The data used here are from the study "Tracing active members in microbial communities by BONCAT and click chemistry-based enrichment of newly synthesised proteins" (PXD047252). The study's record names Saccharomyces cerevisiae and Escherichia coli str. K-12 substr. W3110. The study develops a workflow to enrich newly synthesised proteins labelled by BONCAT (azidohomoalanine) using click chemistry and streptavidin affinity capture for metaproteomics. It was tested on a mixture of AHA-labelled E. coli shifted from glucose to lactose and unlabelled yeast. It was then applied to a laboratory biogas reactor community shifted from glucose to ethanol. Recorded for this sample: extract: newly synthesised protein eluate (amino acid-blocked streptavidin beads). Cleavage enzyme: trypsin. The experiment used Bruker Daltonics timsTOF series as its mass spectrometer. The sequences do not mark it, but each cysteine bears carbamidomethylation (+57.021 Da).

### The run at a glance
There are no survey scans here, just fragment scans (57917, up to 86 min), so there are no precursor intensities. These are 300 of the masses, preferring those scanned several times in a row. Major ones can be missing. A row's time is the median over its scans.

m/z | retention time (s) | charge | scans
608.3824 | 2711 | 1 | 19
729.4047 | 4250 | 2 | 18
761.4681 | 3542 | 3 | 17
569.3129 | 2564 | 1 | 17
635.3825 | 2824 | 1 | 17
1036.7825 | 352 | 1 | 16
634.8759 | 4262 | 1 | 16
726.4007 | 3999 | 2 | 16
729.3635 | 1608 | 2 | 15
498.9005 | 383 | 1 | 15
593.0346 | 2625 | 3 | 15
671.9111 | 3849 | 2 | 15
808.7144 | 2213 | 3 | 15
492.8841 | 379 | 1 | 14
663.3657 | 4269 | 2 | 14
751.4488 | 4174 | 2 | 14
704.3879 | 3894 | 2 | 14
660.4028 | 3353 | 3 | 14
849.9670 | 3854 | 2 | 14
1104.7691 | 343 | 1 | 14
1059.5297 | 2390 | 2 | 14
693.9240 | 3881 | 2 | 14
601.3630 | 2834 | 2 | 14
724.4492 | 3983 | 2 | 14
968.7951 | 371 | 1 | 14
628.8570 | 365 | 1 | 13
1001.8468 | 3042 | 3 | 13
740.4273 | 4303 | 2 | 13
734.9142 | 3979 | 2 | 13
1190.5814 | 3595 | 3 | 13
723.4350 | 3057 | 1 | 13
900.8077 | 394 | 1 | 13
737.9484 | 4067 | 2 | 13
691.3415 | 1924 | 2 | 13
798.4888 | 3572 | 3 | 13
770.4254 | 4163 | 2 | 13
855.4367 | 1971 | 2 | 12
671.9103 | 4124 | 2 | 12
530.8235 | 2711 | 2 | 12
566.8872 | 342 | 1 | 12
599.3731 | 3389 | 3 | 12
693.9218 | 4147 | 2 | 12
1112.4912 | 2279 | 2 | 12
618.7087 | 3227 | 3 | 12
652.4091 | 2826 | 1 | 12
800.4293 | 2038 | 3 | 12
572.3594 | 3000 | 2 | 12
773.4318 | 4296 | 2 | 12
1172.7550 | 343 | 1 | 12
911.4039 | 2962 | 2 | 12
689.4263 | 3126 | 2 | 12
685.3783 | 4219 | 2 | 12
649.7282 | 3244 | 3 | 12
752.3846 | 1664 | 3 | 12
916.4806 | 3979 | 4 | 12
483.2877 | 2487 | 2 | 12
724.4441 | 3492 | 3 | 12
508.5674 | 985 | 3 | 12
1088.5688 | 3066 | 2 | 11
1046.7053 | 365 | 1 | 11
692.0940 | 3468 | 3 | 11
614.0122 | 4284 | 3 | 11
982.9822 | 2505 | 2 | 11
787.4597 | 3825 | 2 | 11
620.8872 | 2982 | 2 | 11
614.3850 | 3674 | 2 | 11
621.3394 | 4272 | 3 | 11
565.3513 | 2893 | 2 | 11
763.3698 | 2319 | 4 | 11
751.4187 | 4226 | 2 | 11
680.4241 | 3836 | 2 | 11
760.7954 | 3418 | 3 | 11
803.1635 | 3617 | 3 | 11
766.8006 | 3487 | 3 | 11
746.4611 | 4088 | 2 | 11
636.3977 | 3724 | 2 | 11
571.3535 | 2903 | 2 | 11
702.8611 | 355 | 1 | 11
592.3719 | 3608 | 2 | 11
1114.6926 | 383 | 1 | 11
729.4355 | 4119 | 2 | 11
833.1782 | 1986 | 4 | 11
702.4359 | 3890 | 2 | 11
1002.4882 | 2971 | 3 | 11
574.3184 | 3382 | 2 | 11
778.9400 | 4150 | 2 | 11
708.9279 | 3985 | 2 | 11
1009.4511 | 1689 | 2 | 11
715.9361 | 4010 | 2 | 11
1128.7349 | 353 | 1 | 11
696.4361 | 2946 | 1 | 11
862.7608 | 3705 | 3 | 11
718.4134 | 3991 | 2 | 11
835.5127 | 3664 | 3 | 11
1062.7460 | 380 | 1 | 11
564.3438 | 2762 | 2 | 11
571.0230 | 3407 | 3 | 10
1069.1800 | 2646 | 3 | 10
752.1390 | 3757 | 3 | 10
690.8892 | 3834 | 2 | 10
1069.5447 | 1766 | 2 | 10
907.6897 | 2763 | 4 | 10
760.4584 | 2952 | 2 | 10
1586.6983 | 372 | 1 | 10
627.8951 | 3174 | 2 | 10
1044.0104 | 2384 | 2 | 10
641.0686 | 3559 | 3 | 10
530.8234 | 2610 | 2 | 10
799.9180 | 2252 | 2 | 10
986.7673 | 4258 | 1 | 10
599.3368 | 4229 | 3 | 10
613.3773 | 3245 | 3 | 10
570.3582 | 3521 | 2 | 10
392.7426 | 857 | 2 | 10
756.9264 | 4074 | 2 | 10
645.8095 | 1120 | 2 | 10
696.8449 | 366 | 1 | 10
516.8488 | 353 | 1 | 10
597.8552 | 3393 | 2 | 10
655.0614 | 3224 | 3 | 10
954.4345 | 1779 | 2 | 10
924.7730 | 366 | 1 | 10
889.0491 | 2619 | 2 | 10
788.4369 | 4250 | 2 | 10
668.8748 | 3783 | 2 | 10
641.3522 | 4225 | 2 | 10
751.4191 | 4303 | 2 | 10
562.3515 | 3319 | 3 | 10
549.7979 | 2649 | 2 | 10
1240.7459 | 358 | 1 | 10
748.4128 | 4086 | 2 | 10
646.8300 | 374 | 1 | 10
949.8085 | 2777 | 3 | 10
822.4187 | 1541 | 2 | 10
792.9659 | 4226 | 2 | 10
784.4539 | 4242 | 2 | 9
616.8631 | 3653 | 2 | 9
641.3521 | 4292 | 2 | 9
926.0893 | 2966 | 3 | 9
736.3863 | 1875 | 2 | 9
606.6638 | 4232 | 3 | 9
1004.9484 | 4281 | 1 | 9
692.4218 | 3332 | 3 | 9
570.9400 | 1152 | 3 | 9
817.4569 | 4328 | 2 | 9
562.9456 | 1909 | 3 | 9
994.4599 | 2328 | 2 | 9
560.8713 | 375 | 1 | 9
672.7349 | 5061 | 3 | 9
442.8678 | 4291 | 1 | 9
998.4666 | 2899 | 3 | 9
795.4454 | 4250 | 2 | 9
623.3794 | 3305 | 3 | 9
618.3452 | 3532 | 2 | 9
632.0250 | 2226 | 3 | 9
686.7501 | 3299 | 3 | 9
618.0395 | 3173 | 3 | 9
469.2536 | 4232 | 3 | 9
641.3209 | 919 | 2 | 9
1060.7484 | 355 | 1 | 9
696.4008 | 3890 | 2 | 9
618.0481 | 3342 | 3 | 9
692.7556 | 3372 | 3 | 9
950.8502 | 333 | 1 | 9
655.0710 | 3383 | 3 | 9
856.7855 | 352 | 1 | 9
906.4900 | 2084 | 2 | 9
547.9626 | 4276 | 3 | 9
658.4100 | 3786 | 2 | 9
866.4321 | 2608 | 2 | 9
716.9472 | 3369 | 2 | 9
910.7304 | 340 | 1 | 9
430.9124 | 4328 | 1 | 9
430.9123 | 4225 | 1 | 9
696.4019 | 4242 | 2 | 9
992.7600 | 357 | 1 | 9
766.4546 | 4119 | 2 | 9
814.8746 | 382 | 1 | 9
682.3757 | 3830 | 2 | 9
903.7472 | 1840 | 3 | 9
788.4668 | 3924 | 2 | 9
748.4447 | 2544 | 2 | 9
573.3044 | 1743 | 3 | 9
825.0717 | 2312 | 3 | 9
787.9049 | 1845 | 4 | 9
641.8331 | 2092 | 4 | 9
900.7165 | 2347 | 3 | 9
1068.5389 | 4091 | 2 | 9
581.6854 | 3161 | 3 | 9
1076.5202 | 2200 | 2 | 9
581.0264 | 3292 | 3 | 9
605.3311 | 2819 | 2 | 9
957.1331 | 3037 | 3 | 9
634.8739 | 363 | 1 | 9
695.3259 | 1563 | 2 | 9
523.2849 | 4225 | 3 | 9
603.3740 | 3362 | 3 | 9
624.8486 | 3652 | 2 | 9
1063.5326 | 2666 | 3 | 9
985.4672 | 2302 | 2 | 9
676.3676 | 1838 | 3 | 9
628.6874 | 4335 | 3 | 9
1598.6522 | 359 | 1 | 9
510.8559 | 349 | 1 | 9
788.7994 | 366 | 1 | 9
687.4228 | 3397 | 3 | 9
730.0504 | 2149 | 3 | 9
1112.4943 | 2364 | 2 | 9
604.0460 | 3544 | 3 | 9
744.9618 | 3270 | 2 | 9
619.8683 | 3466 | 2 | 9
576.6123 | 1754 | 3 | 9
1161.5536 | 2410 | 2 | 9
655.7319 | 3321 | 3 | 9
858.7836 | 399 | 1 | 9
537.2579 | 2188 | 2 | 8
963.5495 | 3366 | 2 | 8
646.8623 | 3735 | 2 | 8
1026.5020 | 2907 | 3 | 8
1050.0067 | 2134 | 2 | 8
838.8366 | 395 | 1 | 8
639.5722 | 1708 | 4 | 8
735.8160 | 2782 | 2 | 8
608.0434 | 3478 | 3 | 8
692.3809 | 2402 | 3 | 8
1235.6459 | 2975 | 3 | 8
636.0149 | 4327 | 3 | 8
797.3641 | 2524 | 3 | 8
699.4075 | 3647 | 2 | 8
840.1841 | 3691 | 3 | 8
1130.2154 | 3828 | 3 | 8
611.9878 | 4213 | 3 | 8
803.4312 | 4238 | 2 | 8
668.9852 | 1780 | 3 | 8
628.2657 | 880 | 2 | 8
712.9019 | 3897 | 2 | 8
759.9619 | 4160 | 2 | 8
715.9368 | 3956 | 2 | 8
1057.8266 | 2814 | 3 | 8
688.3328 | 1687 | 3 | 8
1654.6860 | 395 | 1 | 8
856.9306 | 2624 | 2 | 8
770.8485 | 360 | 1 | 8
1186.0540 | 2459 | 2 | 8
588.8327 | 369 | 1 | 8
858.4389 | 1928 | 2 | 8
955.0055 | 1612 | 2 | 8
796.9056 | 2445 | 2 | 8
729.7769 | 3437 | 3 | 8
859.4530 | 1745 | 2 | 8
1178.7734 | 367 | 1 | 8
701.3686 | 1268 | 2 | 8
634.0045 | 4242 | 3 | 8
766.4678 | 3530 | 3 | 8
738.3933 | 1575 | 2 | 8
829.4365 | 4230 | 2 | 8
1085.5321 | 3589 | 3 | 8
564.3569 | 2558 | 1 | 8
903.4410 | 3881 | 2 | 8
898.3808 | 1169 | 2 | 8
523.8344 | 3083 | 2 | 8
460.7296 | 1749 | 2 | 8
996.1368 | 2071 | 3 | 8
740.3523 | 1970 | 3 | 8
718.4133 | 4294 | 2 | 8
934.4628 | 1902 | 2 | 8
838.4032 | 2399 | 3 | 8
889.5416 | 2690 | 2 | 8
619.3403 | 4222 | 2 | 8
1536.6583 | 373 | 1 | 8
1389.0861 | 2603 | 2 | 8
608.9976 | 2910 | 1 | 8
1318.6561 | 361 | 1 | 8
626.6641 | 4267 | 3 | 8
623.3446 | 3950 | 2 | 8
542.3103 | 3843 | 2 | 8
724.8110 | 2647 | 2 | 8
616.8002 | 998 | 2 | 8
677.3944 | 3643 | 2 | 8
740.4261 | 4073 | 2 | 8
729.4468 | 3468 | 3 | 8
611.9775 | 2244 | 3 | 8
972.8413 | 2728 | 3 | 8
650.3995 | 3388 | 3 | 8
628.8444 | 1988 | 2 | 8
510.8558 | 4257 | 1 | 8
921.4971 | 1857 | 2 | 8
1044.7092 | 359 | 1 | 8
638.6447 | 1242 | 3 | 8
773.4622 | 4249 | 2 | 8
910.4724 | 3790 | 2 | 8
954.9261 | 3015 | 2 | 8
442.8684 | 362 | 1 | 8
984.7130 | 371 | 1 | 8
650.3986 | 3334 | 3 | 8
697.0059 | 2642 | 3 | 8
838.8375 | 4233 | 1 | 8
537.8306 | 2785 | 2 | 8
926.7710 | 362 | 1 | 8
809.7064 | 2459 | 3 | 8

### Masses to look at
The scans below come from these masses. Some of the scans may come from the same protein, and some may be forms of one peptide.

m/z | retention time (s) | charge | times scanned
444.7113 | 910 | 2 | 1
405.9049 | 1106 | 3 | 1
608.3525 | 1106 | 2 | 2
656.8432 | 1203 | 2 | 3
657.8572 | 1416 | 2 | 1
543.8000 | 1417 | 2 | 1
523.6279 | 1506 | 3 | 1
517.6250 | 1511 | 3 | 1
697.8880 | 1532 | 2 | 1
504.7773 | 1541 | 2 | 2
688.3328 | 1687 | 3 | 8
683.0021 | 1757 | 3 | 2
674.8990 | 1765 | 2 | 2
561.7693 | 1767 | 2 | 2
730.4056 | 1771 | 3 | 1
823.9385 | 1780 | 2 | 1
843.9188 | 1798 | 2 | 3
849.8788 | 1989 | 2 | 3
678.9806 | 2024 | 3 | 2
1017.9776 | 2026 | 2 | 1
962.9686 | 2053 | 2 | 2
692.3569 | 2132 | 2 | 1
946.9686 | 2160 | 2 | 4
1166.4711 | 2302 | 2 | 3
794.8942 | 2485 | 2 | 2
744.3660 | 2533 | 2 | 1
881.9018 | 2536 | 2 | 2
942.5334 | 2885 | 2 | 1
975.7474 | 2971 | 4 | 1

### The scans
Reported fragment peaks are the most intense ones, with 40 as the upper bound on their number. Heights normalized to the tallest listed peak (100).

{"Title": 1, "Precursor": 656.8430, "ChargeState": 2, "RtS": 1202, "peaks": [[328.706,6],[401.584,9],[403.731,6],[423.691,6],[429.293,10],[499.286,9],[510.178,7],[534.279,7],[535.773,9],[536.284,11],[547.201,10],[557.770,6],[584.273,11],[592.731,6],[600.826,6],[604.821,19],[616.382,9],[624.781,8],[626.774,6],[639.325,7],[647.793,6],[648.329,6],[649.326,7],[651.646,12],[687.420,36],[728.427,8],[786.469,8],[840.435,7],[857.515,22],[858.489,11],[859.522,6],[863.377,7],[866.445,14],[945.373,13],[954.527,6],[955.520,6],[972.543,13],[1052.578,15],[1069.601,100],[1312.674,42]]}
Match: NEPDAVAEKLAR (prob. 0.99)
Identified fragments: 510.18 b5-NH3; 534.28 b10(2+); 616.38 y5; 648.33 prec-NH3(2+); 687.42 y6; 786.47 y7; 857.52 y8; 954.53 y9-H2O; 955.52 y9-NH3; 972.54 y9; 1052.58 y10-NH3; 1069.60 y10

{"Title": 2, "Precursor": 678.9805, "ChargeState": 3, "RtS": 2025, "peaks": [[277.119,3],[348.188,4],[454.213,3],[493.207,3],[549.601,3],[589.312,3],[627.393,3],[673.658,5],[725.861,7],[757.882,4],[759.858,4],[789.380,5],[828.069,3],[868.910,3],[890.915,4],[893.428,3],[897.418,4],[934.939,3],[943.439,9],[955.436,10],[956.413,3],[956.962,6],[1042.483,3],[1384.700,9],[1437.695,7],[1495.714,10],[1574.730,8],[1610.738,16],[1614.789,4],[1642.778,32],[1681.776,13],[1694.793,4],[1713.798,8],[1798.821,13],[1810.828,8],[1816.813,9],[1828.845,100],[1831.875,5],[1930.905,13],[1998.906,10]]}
Match: no reliable match

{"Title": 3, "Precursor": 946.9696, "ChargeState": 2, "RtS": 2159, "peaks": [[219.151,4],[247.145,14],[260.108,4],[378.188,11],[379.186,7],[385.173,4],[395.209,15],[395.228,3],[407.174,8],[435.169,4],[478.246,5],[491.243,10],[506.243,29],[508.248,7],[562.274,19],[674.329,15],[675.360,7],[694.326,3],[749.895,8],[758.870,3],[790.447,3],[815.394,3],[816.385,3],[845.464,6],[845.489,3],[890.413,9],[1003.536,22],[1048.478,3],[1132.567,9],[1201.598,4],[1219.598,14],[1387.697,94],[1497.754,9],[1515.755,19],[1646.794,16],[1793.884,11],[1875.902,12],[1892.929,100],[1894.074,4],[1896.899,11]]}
Match: VFMQPASEGTGIIAGGAMR (prob. 0.99)
Identified fragments: 219.15 a2; 247.15 b2; 260.11 MQ internal; 378.19 b3; 385.17 PASE internal; 407.17 FMQ internal; 478.25 a4; 491.24 y5; 506.24 b4; 562.27 y6; 674.33 b6; 675.36 y7; 815.39 y17-NH3(2+); 845.46 y9; 890.41 b8; 1003.54 y11; 1048.48 b10; 1132.57 y12; 1201.60 y13-H2O; 1219.60 y13; 1387.70 y15; 1497.75 y16-H2O; 1515.76 y16; 1646.79 y17; 1793.88 y18; 1892.93 prec

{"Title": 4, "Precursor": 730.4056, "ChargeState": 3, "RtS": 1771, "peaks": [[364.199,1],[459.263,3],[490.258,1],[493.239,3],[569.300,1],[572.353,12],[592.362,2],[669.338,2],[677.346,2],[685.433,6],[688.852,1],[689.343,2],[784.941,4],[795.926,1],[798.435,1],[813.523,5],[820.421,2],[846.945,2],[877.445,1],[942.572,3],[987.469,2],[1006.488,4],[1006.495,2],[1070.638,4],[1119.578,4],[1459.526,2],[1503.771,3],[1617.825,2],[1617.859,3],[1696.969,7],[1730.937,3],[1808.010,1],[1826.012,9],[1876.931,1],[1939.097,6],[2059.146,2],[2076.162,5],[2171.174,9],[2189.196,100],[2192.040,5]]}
Match: (ac)-AHIEKQAGELQEKLIAVNR (prob. 0.99)
Identified fragments: 364.20 b3; 459.26 y4; 493.24 b4; 572.35 y5; 592.36 y10(2+); 685.43 y6; 688.85 b12(2+); 784.94 y14(2+); 813.52 y7; 820.42 b7; 877.45 b8; 942.57 y8; 1006.50 b9; 1070.64 y9; 1119.58 b10; 1617.86 b14; 1696.97 y15; 1730.94 b15; 1808.01 y16-H2O; 1826.01 y16; 1939.10 y17; 2059.15 y18-NH3; 2076.16 y18; 2189.20 prec

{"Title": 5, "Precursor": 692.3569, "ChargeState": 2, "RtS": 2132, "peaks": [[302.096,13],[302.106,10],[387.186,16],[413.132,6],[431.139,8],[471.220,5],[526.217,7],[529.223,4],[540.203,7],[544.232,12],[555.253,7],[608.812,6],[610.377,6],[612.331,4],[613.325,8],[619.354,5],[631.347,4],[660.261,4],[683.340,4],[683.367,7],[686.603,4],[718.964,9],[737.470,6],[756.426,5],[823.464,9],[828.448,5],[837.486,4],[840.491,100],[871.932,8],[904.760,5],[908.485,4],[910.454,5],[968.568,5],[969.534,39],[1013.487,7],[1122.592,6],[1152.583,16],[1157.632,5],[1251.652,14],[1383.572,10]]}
Match: GEDIEPLRLEVN (prob. 0.99)
Identified fragments: 302.10 b3; 526.22 b5-H2O; 613.33 y5-NH3; 823.46 y7-NH3; 840.49 y7; 910.45 b8; 969.53 y8; 1152.58 b10; 1251.65 b11

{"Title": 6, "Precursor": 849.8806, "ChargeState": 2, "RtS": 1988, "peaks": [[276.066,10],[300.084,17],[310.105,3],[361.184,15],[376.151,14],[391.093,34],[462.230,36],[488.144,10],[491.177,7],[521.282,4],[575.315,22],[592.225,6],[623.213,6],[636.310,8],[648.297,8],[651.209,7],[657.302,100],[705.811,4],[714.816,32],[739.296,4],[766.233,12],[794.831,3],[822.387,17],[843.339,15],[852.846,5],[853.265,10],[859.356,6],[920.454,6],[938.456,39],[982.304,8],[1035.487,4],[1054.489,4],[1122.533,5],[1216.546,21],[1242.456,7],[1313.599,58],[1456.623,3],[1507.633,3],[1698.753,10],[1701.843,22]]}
Match: EISSCSNVWDFQAR (prob. 0.90)
Identified fragments: 521.28 y4; 636.31 y5; 822.39 y6; 859.36 b8-H2O; 1035.49 y8; 1122.53 y9; 1456.62 y12; 1698.75 prec

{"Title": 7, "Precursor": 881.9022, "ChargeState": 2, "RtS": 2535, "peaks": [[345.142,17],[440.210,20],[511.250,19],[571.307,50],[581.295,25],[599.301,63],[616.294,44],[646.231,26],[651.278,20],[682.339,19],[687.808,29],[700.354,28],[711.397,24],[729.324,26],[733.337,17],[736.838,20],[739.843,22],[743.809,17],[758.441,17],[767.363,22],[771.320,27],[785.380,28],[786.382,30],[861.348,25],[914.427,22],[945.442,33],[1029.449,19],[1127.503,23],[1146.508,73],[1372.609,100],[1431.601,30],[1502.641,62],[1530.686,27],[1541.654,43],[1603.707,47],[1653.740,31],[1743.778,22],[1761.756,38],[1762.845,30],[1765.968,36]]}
Match: ATIDGLENMNSPEMVAA (prob. 0.80)
Identified fragments: 440.21 b5-H2O; 571.31 b6; 682.34 b7-H2O; 700.35 b7; 945.44 b9; 1146.51 b11; 1372.61 b13

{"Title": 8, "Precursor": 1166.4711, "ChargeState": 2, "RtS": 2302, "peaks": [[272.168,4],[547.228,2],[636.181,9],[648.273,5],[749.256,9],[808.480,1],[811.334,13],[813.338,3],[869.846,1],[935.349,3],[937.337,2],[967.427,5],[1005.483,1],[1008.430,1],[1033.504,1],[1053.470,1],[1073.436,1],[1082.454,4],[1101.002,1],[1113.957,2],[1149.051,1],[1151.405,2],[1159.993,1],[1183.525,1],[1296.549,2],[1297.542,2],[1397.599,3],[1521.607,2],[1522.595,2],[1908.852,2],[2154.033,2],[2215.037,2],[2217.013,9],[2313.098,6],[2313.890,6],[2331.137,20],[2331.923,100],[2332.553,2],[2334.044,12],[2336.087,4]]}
Match: ADCCEIWTDVDGVYTCDPR (prob. 0.99)
Identified fragments: 272.17 y2; 547.23 y4; 636.18 b5; 648.27 y5; 749.26 b6; 811.33 y6; 935.35 b7; 967.43 y8; 1073.44 y17(2+); 1082.45 y9; 1151.41 b9; 1296.55 y11; 1297.54 y11 iso1; 1397.60 y12; 1521.61 b13; 2331.92 prec

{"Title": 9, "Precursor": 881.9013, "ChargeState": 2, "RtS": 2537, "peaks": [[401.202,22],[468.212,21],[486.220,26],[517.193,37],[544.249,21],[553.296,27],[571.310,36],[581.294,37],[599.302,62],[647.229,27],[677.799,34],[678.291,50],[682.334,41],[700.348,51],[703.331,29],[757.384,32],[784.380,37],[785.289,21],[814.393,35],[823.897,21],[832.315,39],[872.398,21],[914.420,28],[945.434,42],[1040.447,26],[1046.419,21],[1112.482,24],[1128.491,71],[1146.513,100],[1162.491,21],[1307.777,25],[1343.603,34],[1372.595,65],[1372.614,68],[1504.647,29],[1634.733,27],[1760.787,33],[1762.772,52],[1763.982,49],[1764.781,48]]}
Match: ATIDGLENMNSPEMVAA (prob. 0.90)
Identified fragments: 401.20 b4; 553.30 b6-H2O; 571.31 b6; 682.33 b7-H2O; 700.35 b7; 814.39 b8; 945.43 b9; 1046.42 y10-NH3; 1128.49 b11-H2O; 1146.51 b11; 1372.61 b13

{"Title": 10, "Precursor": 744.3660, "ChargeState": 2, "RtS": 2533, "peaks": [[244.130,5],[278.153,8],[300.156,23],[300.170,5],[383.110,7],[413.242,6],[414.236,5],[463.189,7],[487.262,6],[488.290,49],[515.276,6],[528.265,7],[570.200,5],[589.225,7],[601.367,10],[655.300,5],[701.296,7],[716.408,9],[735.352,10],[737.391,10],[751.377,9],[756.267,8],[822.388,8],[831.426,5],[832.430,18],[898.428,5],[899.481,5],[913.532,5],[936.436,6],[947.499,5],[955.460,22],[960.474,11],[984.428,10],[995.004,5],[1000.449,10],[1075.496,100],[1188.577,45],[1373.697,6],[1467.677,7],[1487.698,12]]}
Match: GEIIDEDDLPIKM (prob. 0.99)
Identified fragments: 278.15 y2; 300.16 b3; 413.24 b4; 488.29 y4; 528.27 b5; 601.37 y5; 716.41 y6; 735.35 prec-H2O(2+); 831.43 y7; 960.47 y8; 1000.45 b9; 1075.50 y9; 1188.58 y10

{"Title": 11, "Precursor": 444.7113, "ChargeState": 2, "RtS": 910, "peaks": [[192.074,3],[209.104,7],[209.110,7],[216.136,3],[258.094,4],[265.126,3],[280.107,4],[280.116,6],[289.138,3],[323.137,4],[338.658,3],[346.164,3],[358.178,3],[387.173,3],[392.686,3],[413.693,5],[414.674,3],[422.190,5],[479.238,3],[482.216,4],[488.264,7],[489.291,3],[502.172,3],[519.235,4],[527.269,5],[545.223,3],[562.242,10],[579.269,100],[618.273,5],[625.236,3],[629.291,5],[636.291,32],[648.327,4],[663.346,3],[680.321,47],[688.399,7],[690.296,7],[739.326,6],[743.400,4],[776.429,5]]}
Match: AHTPCFR (prob. 0.80)
Identified fragments: 209.10 b2; 482.22 y3; 562.24 y4-NH3; 579.27 y4; 680.32 y5

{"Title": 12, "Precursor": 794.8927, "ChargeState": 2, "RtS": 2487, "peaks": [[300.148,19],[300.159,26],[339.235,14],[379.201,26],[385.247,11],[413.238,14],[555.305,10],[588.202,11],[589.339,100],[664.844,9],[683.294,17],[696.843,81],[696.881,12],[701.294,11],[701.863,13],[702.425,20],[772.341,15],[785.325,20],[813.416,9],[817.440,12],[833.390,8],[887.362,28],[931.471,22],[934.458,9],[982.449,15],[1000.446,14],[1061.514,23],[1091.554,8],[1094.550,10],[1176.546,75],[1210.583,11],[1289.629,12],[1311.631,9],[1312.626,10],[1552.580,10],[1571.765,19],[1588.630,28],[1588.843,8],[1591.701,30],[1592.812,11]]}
Against scan 10, the neutral mass is about 101.05 Da heavier. Recurring here: scan 10's b3, b4 and b9. Moved by the same mass: scan 10's y2 to 379.20 (y3 here), y4 to 589.34 (y5 here), y5 to 702.43 (y6 here), y8 to 1061.51 (y9 here), y9 to 1176.55 (y10 here).
Match: GEIIDEDDLPIKMT (prob. 0.99)
Identified fragments: 300.16 b3; 379.20 y3; 385.25 a4; 413.24 b4; 589.34 y5; 701.86 y12(2+); 702.43 y6; 772.34 b7; 817.44 y7; 887.36 b8; 982.45 b9-H2O; 1000.45 b9; 1061.51 y9; 1176.55 y10; 1210.58 b11; 1289.63 y11

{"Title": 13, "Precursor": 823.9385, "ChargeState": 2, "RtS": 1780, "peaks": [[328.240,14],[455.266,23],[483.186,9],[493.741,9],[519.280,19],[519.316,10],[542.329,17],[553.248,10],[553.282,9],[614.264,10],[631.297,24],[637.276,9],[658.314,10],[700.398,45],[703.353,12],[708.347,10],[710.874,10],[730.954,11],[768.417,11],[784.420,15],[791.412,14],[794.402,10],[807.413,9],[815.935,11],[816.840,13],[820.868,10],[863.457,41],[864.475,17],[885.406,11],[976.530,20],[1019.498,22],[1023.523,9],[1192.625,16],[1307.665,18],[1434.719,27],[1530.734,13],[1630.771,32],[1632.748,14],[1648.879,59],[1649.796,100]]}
Match: LVNQDTLYGTGQLPK (prob. 0.90)
Identified fragments: 455.27 b4; 542.33 y5; 700.40 y7; 784.42 b7; 863.46 y8; 976.53 y9; 1192.63 y11; 1434.72 y13

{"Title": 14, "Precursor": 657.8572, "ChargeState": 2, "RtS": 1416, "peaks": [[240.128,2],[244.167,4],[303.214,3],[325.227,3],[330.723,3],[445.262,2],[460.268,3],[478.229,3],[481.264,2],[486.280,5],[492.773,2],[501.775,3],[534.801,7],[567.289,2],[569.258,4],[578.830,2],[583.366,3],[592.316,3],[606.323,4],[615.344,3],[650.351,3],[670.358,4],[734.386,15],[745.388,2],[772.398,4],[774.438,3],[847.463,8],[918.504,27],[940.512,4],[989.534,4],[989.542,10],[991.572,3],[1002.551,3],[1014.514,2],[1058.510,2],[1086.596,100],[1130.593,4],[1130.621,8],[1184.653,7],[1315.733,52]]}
Match: EVPAAIQKAMEK (prob. 0.99)
Identified fragments: 478.23 y4; 534.80 y10-H2O(2+); 606.32 y5; 734.39 y6; 847.46 y7; 918.50 y8; 989.54 y9; 1086.60 y10

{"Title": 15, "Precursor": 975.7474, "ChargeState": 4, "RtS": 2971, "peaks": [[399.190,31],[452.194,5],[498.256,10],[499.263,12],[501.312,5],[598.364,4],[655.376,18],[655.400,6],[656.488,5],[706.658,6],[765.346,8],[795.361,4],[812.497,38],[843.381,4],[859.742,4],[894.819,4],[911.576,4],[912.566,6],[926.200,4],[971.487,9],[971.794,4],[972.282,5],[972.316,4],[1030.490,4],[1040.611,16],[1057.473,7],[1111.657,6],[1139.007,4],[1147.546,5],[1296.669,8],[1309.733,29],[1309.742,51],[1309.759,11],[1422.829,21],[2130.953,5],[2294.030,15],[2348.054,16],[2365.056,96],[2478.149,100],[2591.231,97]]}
Match: FAGDLFHTRPLEEEADTSNYALIPTAEVPLTNLVR (prob. 0.90)
Identified fragments: 399.19 PTAE internal; 498.26 PTAEV internal; 499.26 LFHT internal; 501.31 y4; 655.38 y12(2+); 765.35 b20(3+); 812.50 y7; 911.58 y8; 971.49 prec-NH3(4+); 1040.61 y9; 1057.47 b19-NH3(2+); 1111.66 y10; 1139.01 b20-NH3(2+); 1309.74 y12; 1422.83 y13; 2130.95 b19; 2294.03 b20; 2348.05 b21-NH3; 2365.06 b21; 2478.15 b22; 2591.23 b23

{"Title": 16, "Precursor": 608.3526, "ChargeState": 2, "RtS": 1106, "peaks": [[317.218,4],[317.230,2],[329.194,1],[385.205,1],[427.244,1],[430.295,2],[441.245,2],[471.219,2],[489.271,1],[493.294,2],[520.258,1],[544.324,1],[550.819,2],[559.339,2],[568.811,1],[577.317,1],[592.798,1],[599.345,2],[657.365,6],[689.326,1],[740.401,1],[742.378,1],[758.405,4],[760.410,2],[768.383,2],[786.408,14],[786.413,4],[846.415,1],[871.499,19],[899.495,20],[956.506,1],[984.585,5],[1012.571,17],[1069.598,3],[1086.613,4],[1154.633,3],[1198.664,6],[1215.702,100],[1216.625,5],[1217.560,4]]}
Match: RGKSVEEILGK (prob. 0.99)
Identified fragments: 317.22 y3; 430.30 y4; 441.25 b8-H2O(2+); 559.34 y5; 599.35 prec-H2O(2+); 657.37 b6; 786.41 b7; 871.50 a8; 899.50 b8; 984.59 y9-H2O; 1012.57 b9; 1069.60 b10; 1215.70 prec

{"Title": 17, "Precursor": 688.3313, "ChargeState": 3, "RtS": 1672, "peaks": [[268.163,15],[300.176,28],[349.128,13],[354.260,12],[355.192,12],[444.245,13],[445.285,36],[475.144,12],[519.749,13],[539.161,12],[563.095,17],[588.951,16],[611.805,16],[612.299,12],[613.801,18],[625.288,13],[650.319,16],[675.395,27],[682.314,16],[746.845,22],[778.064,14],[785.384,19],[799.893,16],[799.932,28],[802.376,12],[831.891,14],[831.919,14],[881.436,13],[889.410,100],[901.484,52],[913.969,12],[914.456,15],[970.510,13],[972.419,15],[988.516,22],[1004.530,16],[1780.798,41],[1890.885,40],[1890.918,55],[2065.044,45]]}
Match: ATIDGLENM(ox)NSPEMVAAKR (prob. 0.99)
Identified fragments: 268.16 b3-H2O; 445.29 y4; 650.32 y12-CH4SO(2+); 675.40 y6; 682.31 y12(2+); 746.85 y13(2+); 799.89 y15-CH4SO(2+); 831.89 y15(2+); 889.41 y16(2+); 901.48 y8; 970.51 y9-H2O; 988.52 y9; 1890.92 y17

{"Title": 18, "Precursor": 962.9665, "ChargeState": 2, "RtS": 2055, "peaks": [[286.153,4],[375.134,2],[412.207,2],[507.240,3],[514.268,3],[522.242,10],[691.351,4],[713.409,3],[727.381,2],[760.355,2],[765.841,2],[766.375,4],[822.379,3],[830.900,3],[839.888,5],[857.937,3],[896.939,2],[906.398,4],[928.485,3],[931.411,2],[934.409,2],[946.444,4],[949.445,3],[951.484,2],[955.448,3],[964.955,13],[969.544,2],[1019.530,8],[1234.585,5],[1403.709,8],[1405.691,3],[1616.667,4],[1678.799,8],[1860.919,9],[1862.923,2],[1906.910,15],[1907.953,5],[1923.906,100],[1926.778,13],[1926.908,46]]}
Match: VFM(ox)QPASEGTGIIAGGAM(ox)R (prob. 0.90)
Identified fragments: 507.24 y5; 522.24 b4; 691.35 y7; 766.38 y16(2+); 830.90 y17-H2O(2+); 839.89 y17(2+); 906.40 b8; 1019.53 y11; 1234.59 b12; 1403.71 y15; 1678.80 y17

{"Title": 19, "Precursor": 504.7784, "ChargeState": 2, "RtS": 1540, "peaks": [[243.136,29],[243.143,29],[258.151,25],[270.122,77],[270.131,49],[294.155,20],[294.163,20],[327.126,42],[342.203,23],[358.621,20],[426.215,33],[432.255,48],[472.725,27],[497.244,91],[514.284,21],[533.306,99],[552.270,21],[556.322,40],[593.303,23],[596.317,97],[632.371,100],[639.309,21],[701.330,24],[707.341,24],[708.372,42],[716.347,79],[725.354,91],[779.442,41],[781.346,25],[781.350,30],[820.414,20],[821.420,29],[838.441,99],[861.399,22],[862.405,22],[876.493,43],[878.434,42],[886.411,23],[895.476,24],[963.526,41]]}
Match: AVLEVAGVHN (prob. 0.99)
Identified fragments: 270.12 y2; 294.16 GVH internal; 342.20 VLE internal; 426.22 y4; 497.24 y5; 596.32 y6; 707.34 y7-H2O; 725.35 y7; 821.42 y8-NH3; 838.44 y8; 876.49 b9

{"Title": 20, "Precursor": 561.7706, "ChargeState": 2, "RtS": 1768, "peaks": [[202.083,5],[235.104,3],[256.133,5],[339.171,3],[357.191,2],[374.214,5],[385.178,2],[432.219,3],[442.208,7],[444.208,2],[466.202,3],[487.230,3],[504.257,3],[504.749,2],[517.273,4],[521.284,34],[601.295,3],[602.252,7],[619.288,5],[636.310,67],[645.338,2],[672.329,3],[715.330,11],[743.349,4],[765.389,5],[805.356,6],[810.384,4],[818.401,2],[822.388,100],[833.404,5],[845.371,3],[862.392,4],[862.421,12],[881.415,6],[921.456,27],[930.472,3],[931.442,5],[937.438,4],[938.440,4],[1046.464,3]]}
Against scan 6, the neutral mass is about 576.22 Da lighter. The peaks in common include that scan's y4, y5 and y6.
Match: SNVWDFQAR (prob. 0.99)
Identified fragments: 202.08 b2; 357.19 y3-NH3; 374.21 y3; 487.23 b4; 504.26 y4-NH3; 521.28 y4; 602.25 b5; 619.29 y5-NH3; 636.31 y5; 805.36 y6-NH3; 822.39 y6; 921.46 y7

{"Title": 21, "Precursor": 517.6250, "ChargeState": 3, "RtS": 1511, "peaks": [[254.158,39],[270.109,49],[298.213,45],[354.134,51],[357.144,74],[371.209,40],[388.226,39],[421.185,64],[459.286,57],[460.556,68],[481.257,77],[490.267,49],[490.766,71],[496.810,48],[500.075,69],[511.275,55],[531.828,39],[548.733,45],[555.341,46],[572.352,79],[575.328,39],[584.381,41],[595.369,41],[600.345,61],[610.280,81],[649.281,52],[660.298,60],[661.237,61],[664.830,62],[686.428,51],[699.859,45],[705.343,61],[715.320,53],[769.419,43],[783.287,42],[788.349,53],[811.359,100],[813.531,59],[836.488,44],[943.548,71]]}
Match: not identified

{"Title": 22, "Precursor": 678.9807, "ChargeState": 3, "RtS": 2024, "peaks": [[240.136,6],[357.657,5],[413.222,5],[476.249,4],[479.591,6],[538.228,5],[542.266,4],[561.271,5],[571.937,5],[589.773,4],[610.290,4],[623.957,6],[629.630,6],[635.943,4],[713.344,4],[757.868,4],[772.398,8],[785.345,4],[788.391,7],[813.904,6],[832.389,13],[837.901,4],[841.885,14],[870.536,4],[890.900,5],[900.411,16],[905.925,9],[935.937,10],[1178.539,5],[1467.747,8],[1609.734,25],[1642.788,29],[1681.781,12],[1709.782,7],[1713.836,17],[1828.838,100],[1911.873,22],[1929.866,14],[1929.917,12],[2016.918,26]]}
Match: no reliable match

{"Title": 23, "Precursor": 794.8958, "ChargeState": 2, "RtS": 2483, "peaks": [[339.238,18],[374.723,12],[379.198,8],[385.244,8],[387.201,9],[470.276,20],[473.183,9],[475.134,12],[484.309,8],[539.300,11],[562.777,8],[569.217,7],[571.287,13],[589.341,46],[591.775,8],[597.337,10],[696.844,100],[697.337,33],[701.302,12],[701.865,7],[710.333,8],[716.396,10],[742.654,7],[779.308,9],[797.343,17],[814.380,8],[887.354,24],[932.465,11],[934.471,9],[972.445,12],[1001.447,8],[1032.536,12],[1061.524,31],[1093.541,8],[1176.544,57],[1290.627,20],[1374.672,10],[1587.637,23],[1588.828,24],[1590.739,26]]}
Same precursor as scan 12 and at about the same time. Shared peaks include scan 12's b8, y3, y5, y9, y10 and y12(2+).
Match: GEIIDEDDLPIKMT (prob. 0.99)
Identified fragments: 339.24 PIK internal; 379.20 y3; 470.28 PIKM internal; 475.13 DEDD internal; 589.34 y5; 701.87 y12(2+); 887.35 b8; 932.47 y8; 1061.52 y9; 1176.54 y10

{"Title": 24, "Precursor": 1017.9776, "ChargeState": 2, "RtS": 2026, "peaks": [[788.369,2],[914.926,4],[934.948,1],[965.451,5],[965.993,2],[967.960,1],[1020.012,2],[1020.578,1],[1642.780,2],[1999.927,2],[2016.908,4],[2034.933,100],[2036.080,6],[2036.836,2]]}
Match: FAGDLFHTRPLEEEADTS (prob. 0.60)
Identified fragments: 788.37 b7; 914.93 b16(2+); 965.45 b17(2+); 1642.78 b14; 2034.93 prec

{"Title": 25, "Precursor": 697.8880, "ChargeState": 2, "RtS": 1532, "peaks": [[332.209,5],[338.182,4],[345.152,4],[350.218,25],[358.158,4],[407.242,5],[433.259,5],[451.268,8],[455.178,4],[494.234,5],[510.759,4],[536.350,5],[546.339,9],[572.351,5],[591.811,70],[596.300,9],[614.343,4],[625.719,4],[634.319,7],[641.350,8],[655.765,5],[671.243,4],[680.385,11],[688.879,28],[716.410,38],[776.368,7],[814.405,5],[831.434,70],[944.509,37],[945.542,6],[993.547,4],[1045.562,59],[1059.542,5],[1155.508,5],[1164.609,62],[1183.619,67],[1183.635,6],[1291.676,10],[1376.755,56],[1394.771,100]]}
Match: LVHTLN(deam)GSGLAVGR (prob. 0.99)
Identified fragments: 332.21 b3-H2O; 338.18 VHT internal; 350.22 b3; 433.26 b4-H2O; 451.27 b4; 546.34 b5-H2O; 572.35 y6; 591.81 y12(2+); 641.35 y13(2+); 688.88 prec-H2O(2+); 716.41 y8; 814.41 y9-NH3; 831.43 y9; 944.51 y10; 993.55 b10; 1045.56 y11; 1164.61 y12-H2O; 1394.77 prec

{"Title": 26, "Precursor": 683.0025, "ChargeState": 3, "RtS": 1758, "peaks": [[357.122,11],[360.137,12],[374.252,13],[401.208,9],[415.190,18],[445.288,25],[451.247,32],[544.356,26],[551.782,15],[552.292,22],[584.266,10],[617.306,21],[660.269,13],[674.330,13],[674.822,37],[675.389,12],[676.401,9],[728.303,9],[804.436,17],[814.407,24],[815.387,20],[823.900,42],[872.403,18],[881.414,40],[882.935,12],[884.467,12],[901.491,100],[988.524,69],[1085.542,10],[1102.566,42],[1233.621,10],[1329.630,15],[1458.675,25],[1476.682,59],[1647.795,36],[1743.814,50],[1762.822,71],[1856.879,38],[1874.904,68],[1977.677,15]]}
Compared with scan 17, the neutral mass is about 15.99 Da lighter. The peaks in common include that scan's y4, y6, y8 and y9. Moved by the same mass, divided by the ion's charge: that scan's y12(2+) to 674.33, y15(2+) to 823.90, y16(2+) to 881.41, y17 to 1874.90.
Match: ATIDGLENMNSPEMVAAKR (prob. 0.99)
Identified fragments: 374.25 y3; 401.21 b4; 445.29 y4; 451.25 y8(2+); 544.36 y5; 551.78 y10(2+); 617.31 y11(2+); 674.33 y12(2+); 675.39 y6; 804.44 y7; 814.41 b8; 815.39 y15-NH3(2+); 823.90 y15(2+); 872.40 y16-H2O(2+); 881.41 y16(2+); 884.47 y8-NH3; 901.49 y8; 988.52 y9; 1085.54 y10-NH3; 1102.57 y10; 1233.62 y11; 1329.63 y12-H2O; 1458.68 y13-H2O; 1476.68 y13; 1743.81 y16-H2O; 1856.88 y17-H2O; 1874.90 y17

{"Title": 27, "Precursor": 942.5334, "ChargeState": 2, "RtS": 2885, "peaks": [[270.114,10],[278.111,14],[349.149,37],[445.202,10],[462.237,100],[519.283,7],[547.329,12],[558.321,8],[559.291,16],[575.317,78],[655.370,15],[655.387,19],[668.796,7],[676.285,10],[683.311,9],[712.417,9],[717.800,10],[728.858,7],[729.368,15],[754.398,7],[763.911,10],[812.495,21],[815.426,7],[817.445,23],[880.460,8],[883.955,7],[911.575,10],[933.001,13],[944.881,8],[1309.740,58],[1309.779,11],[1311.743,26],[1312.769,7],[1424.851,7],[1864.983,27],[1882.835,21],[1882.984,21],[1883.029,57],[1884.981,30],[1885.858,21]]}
Compared with scan 15, the neutral mass is about 2015.91 Da lighter. Recurring here: that scan's y7, y8, y12 and y12(2+). Shifted by that mass: that scan's b21 to 349.15 (b3 here), b22 to 462.24 (b4 here), b23 to 575.32 (b5 here).
Match: NYALIPTAEVPLTNLVR (prob. 0.90)
Identified fragments: 278.11 b2; 349.15 b3; 445.20 b4-NH3; 462.24 b4; 575.32 b5; 655.37 y12(2+); 812.50 y7; 911.58 y8; 1309.74 y12

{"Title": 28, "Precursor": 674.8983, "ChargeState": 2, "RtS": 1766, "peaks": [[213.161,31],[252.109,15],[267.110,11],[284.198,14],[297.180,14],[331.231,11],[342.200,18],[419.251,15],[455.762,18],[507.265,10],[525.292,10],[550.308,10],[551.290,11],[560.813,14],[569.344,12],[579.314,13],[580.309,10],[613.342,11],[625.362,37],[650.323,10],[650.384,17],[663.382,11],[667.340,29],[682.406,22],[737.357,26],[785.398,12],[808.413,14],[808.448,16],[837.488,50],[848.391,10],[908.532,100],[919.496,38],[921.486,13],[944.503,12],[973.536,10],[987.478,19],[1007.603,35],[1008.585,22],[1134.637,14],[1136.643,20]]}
Match: VLEVAGVHNVLAK (prob. 0.99)
Identified fragments: 213.16 b2; 252.11 HN internal; 284.20 VLA internal; 331.23 y3; 342.20 b3; 419.25 y8(2+); 625.36 y12(2+); 650.38 b7-H2O; 837.49 y8; 908.53 y9; 919.50 b9; 1007.60 y10; 1136.64 y11

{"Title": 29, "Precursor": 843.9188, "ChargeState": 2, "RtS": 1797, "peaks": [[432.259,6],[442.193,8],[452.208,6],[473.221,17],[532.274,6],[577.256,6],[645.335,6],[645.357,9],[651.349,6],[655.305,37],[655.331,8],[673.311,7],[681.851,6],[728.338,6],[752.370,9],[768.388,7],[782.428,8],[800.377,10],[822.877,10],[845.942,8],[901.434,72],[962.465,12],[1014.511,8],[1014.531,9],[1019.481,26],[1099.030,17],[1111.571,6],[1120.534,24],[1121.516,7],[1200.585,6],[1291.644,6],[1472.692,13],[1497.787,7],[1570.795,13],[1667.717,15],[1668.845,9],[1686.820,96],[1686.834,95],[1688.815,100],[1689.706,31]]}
Match: TISGQDALPNISDAER (prob. 0.90)
Identified fragments: 577.26 y5; 655.31 b7-H2O; 673.31 b7; 728.34 y14-NH3(2+); 768.39 b8-H2O; 901.43 y8; 1200.59 y11; 1472.69 y14; 1686.82 prec

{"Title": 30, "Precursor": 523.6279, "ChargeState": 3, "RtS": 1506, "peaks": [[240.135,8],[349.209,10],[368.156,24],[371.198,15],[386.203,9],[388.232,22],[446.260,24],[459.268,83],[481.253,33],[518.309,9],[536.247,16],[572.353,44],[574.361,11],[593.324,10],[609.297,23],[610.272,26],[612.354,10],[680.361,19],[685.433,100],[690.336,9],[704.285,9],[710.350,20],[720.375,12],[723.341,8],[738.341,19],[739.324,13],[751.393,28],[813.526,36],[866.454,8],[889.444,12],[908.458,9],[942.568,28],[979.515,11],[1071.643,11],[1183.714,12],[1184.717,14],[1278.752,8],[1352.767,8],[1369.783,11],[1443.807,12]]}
Compared with scan 4, the neutral mass is about 620.33 Da lighter. Recurring here: scan 4's y4, y5, y6, y7 and y8.
Match: QAGELQEKLIAVNR (prob. 0.99)
Identified fragments: 368.16 b4-H2O; 371.20 y3-NH3; 386.20 QEK internal; 388.23 y3; 459.27 y4; 572.35 y5; 609.30 b6-H2O; 610.27 b6-NH3; 685.43 y6; 738.34 b7-H2O; 739.32 b7-NH3; 813.53 y7; 866.45 b8-H2O; 942.57 y8; 979.52 b9-H2O; 1183.71 y10; 1184.72 y10 iso1; 1352.77 y12-NH3; 1369.78 y12

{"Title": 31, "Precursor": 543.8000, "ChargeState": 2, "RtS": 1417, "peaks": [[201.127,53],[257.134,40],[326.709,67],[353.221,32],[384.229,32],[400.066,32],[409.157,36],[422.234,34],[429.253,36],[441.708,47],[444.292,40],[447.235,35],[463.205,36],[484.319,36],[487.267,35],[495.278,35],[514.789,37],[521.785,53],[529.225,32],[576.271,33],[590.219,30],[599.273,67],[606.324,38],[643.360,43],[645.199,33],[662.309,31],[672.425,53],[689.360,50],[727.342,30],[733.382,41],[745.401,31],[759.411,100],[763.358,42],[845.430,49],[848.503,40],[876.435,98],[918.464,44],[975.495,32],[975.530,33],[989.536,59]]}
Match: PAAIQKAMEK (prob. 0.35)
Identified fragments: 353.22 b4; 495.28 y9(2+); 606.32 y5; 989.54 y9

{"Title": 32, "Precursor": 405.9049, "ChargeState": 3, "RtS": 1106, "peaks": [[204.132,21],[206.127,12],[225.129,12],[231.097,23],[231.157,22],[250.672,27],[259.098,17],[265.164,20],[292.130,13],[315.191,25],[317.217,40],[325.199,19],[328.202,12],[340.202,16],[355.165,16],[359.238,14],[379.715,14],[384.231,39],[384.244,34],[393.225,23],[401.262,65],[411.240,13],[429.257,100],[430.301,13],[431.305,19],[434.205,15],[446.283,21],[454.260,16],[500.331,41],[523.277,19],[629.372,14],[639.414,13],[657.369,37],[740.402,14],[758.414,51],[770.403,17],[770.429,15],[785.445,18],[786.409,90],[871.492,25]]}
The same neutral mass as scan 16, in a different charge state and at about the same time. Recurring here: that scan's b6, b7, y3 and y4.
Match: RGKSVEEILGK (prob. 0.99)
Identified fragments: 204.13 y2; 206.13 b4-H2O(2+); 317.22 y3; 325.20 b3-NH3; 401.26 a4; 411.24 b4-H2O; 429.26 b4; 430.30 y4; 629.37 a6; 657.37 b6; 758.41 a7; 770.43 y7-NH3; 786.41 b7

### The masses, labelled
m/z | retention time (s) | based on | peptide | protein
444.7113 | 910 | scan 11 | AHTPCFR (uncertain) | serS, if the peptide is right
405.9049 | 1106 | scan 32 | RGKSVEEILGK | rpsE
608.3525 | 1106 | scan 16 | RGKSVEEILGK | rpsE
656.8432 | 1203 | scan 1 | NEPDAVAEKLAR | serS
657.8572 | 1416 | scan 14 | EVPAAIQKAMEK | rpsE
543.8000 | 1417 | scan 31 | PAAIQKAMEK (only a guess) | rpsE, if the peptide is right
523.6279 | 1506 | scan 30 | QAGELQEKLIAVNR | rpsE
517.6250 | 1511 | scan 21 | unknown | -
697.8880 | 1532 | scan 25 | LVHTLN(deam)GSGLAVGR | serS
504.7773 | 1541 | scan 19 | AVLEVAGVHN | rpsE
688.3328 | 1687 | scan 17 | ATIDGLENM(ox)NSPEMVAAKR | rpsE
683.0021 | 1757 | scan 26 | ATIDGLENMNSPEMVAAKR | rpsE
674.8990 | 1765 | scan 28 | VLEVAGVHNVLAK | rpsE
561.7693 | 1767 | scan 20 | SNVWDFQAR | serS
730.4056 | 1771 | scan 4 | (ac)-AHIEKQAGELQEKLIAVNR | rpsE
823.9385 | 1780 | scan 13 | LVNQDTLYGTGQLPK | serS
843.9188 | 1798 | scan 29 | TISGQDALPNISDAER | thrA
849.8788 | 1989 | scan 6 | EISSCSNVWDFQAR | serS
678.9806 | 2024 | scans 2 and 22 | unknown | -
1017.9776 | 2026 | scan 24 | FAGDLFHTRPLEEEADTS (uncertain) | serS, if the peptide is right
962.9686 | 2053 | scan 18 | VFM(ox)QPASEGTGIIAGGAM(ox)R | rpsE
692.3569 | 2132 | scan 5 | GEDIEPLRLEVN | serS
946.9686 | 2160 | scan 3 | VFMQPASEGTGIIAGGAMR | rpsE
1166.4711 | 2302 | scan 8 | ADCCEIWTDVDGVYTCDPR | thrA
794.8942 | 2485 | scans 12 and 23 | GEIIDEDDLPIKMT | serS
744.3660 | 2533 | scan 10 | GEIIDEDDLPIKM | serS
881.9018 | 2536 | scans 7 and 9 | ATIDGLENMNSPEMVAA | rpsE
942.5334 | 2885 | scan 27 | NYALIPTAEVPLTNLVR | serS
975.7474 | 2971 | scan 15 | FAGDLFHTRPLEEEADTSNYALIPTAEVPLTNLVR | serS

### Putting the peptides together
- Scans 1, 5, 6, 10, 12, 13, 15, 20, 23, 25 and 27: 10 peptides of Serine--tRNA ligase (serS, P0A8L3). These scans cover residues 9-20, 65-76, 198-261, 355-368 and 384-397 of its 430 residues. Scans 11 and 24 may belong here too.
- Scans 3, 4, 9, 14, 16, 17, 18, 19, 26, 28, 30 and 32: 9 peptides of Small ribosomal subunit protein uS5 (rpsE, P0A7W3). These scans cover residues 2-20, 55-66, 94-126 and 139-167 of its 167 residues. Scans 7 and 31 may belong here too.
- Scans 8 and 29: 2 peptides of Bifunctional aspartokinase/homoserine dehydrogenase 1 (thrA, P00561). These scans cover residues 54-69 and 220-238 of its 820 residues.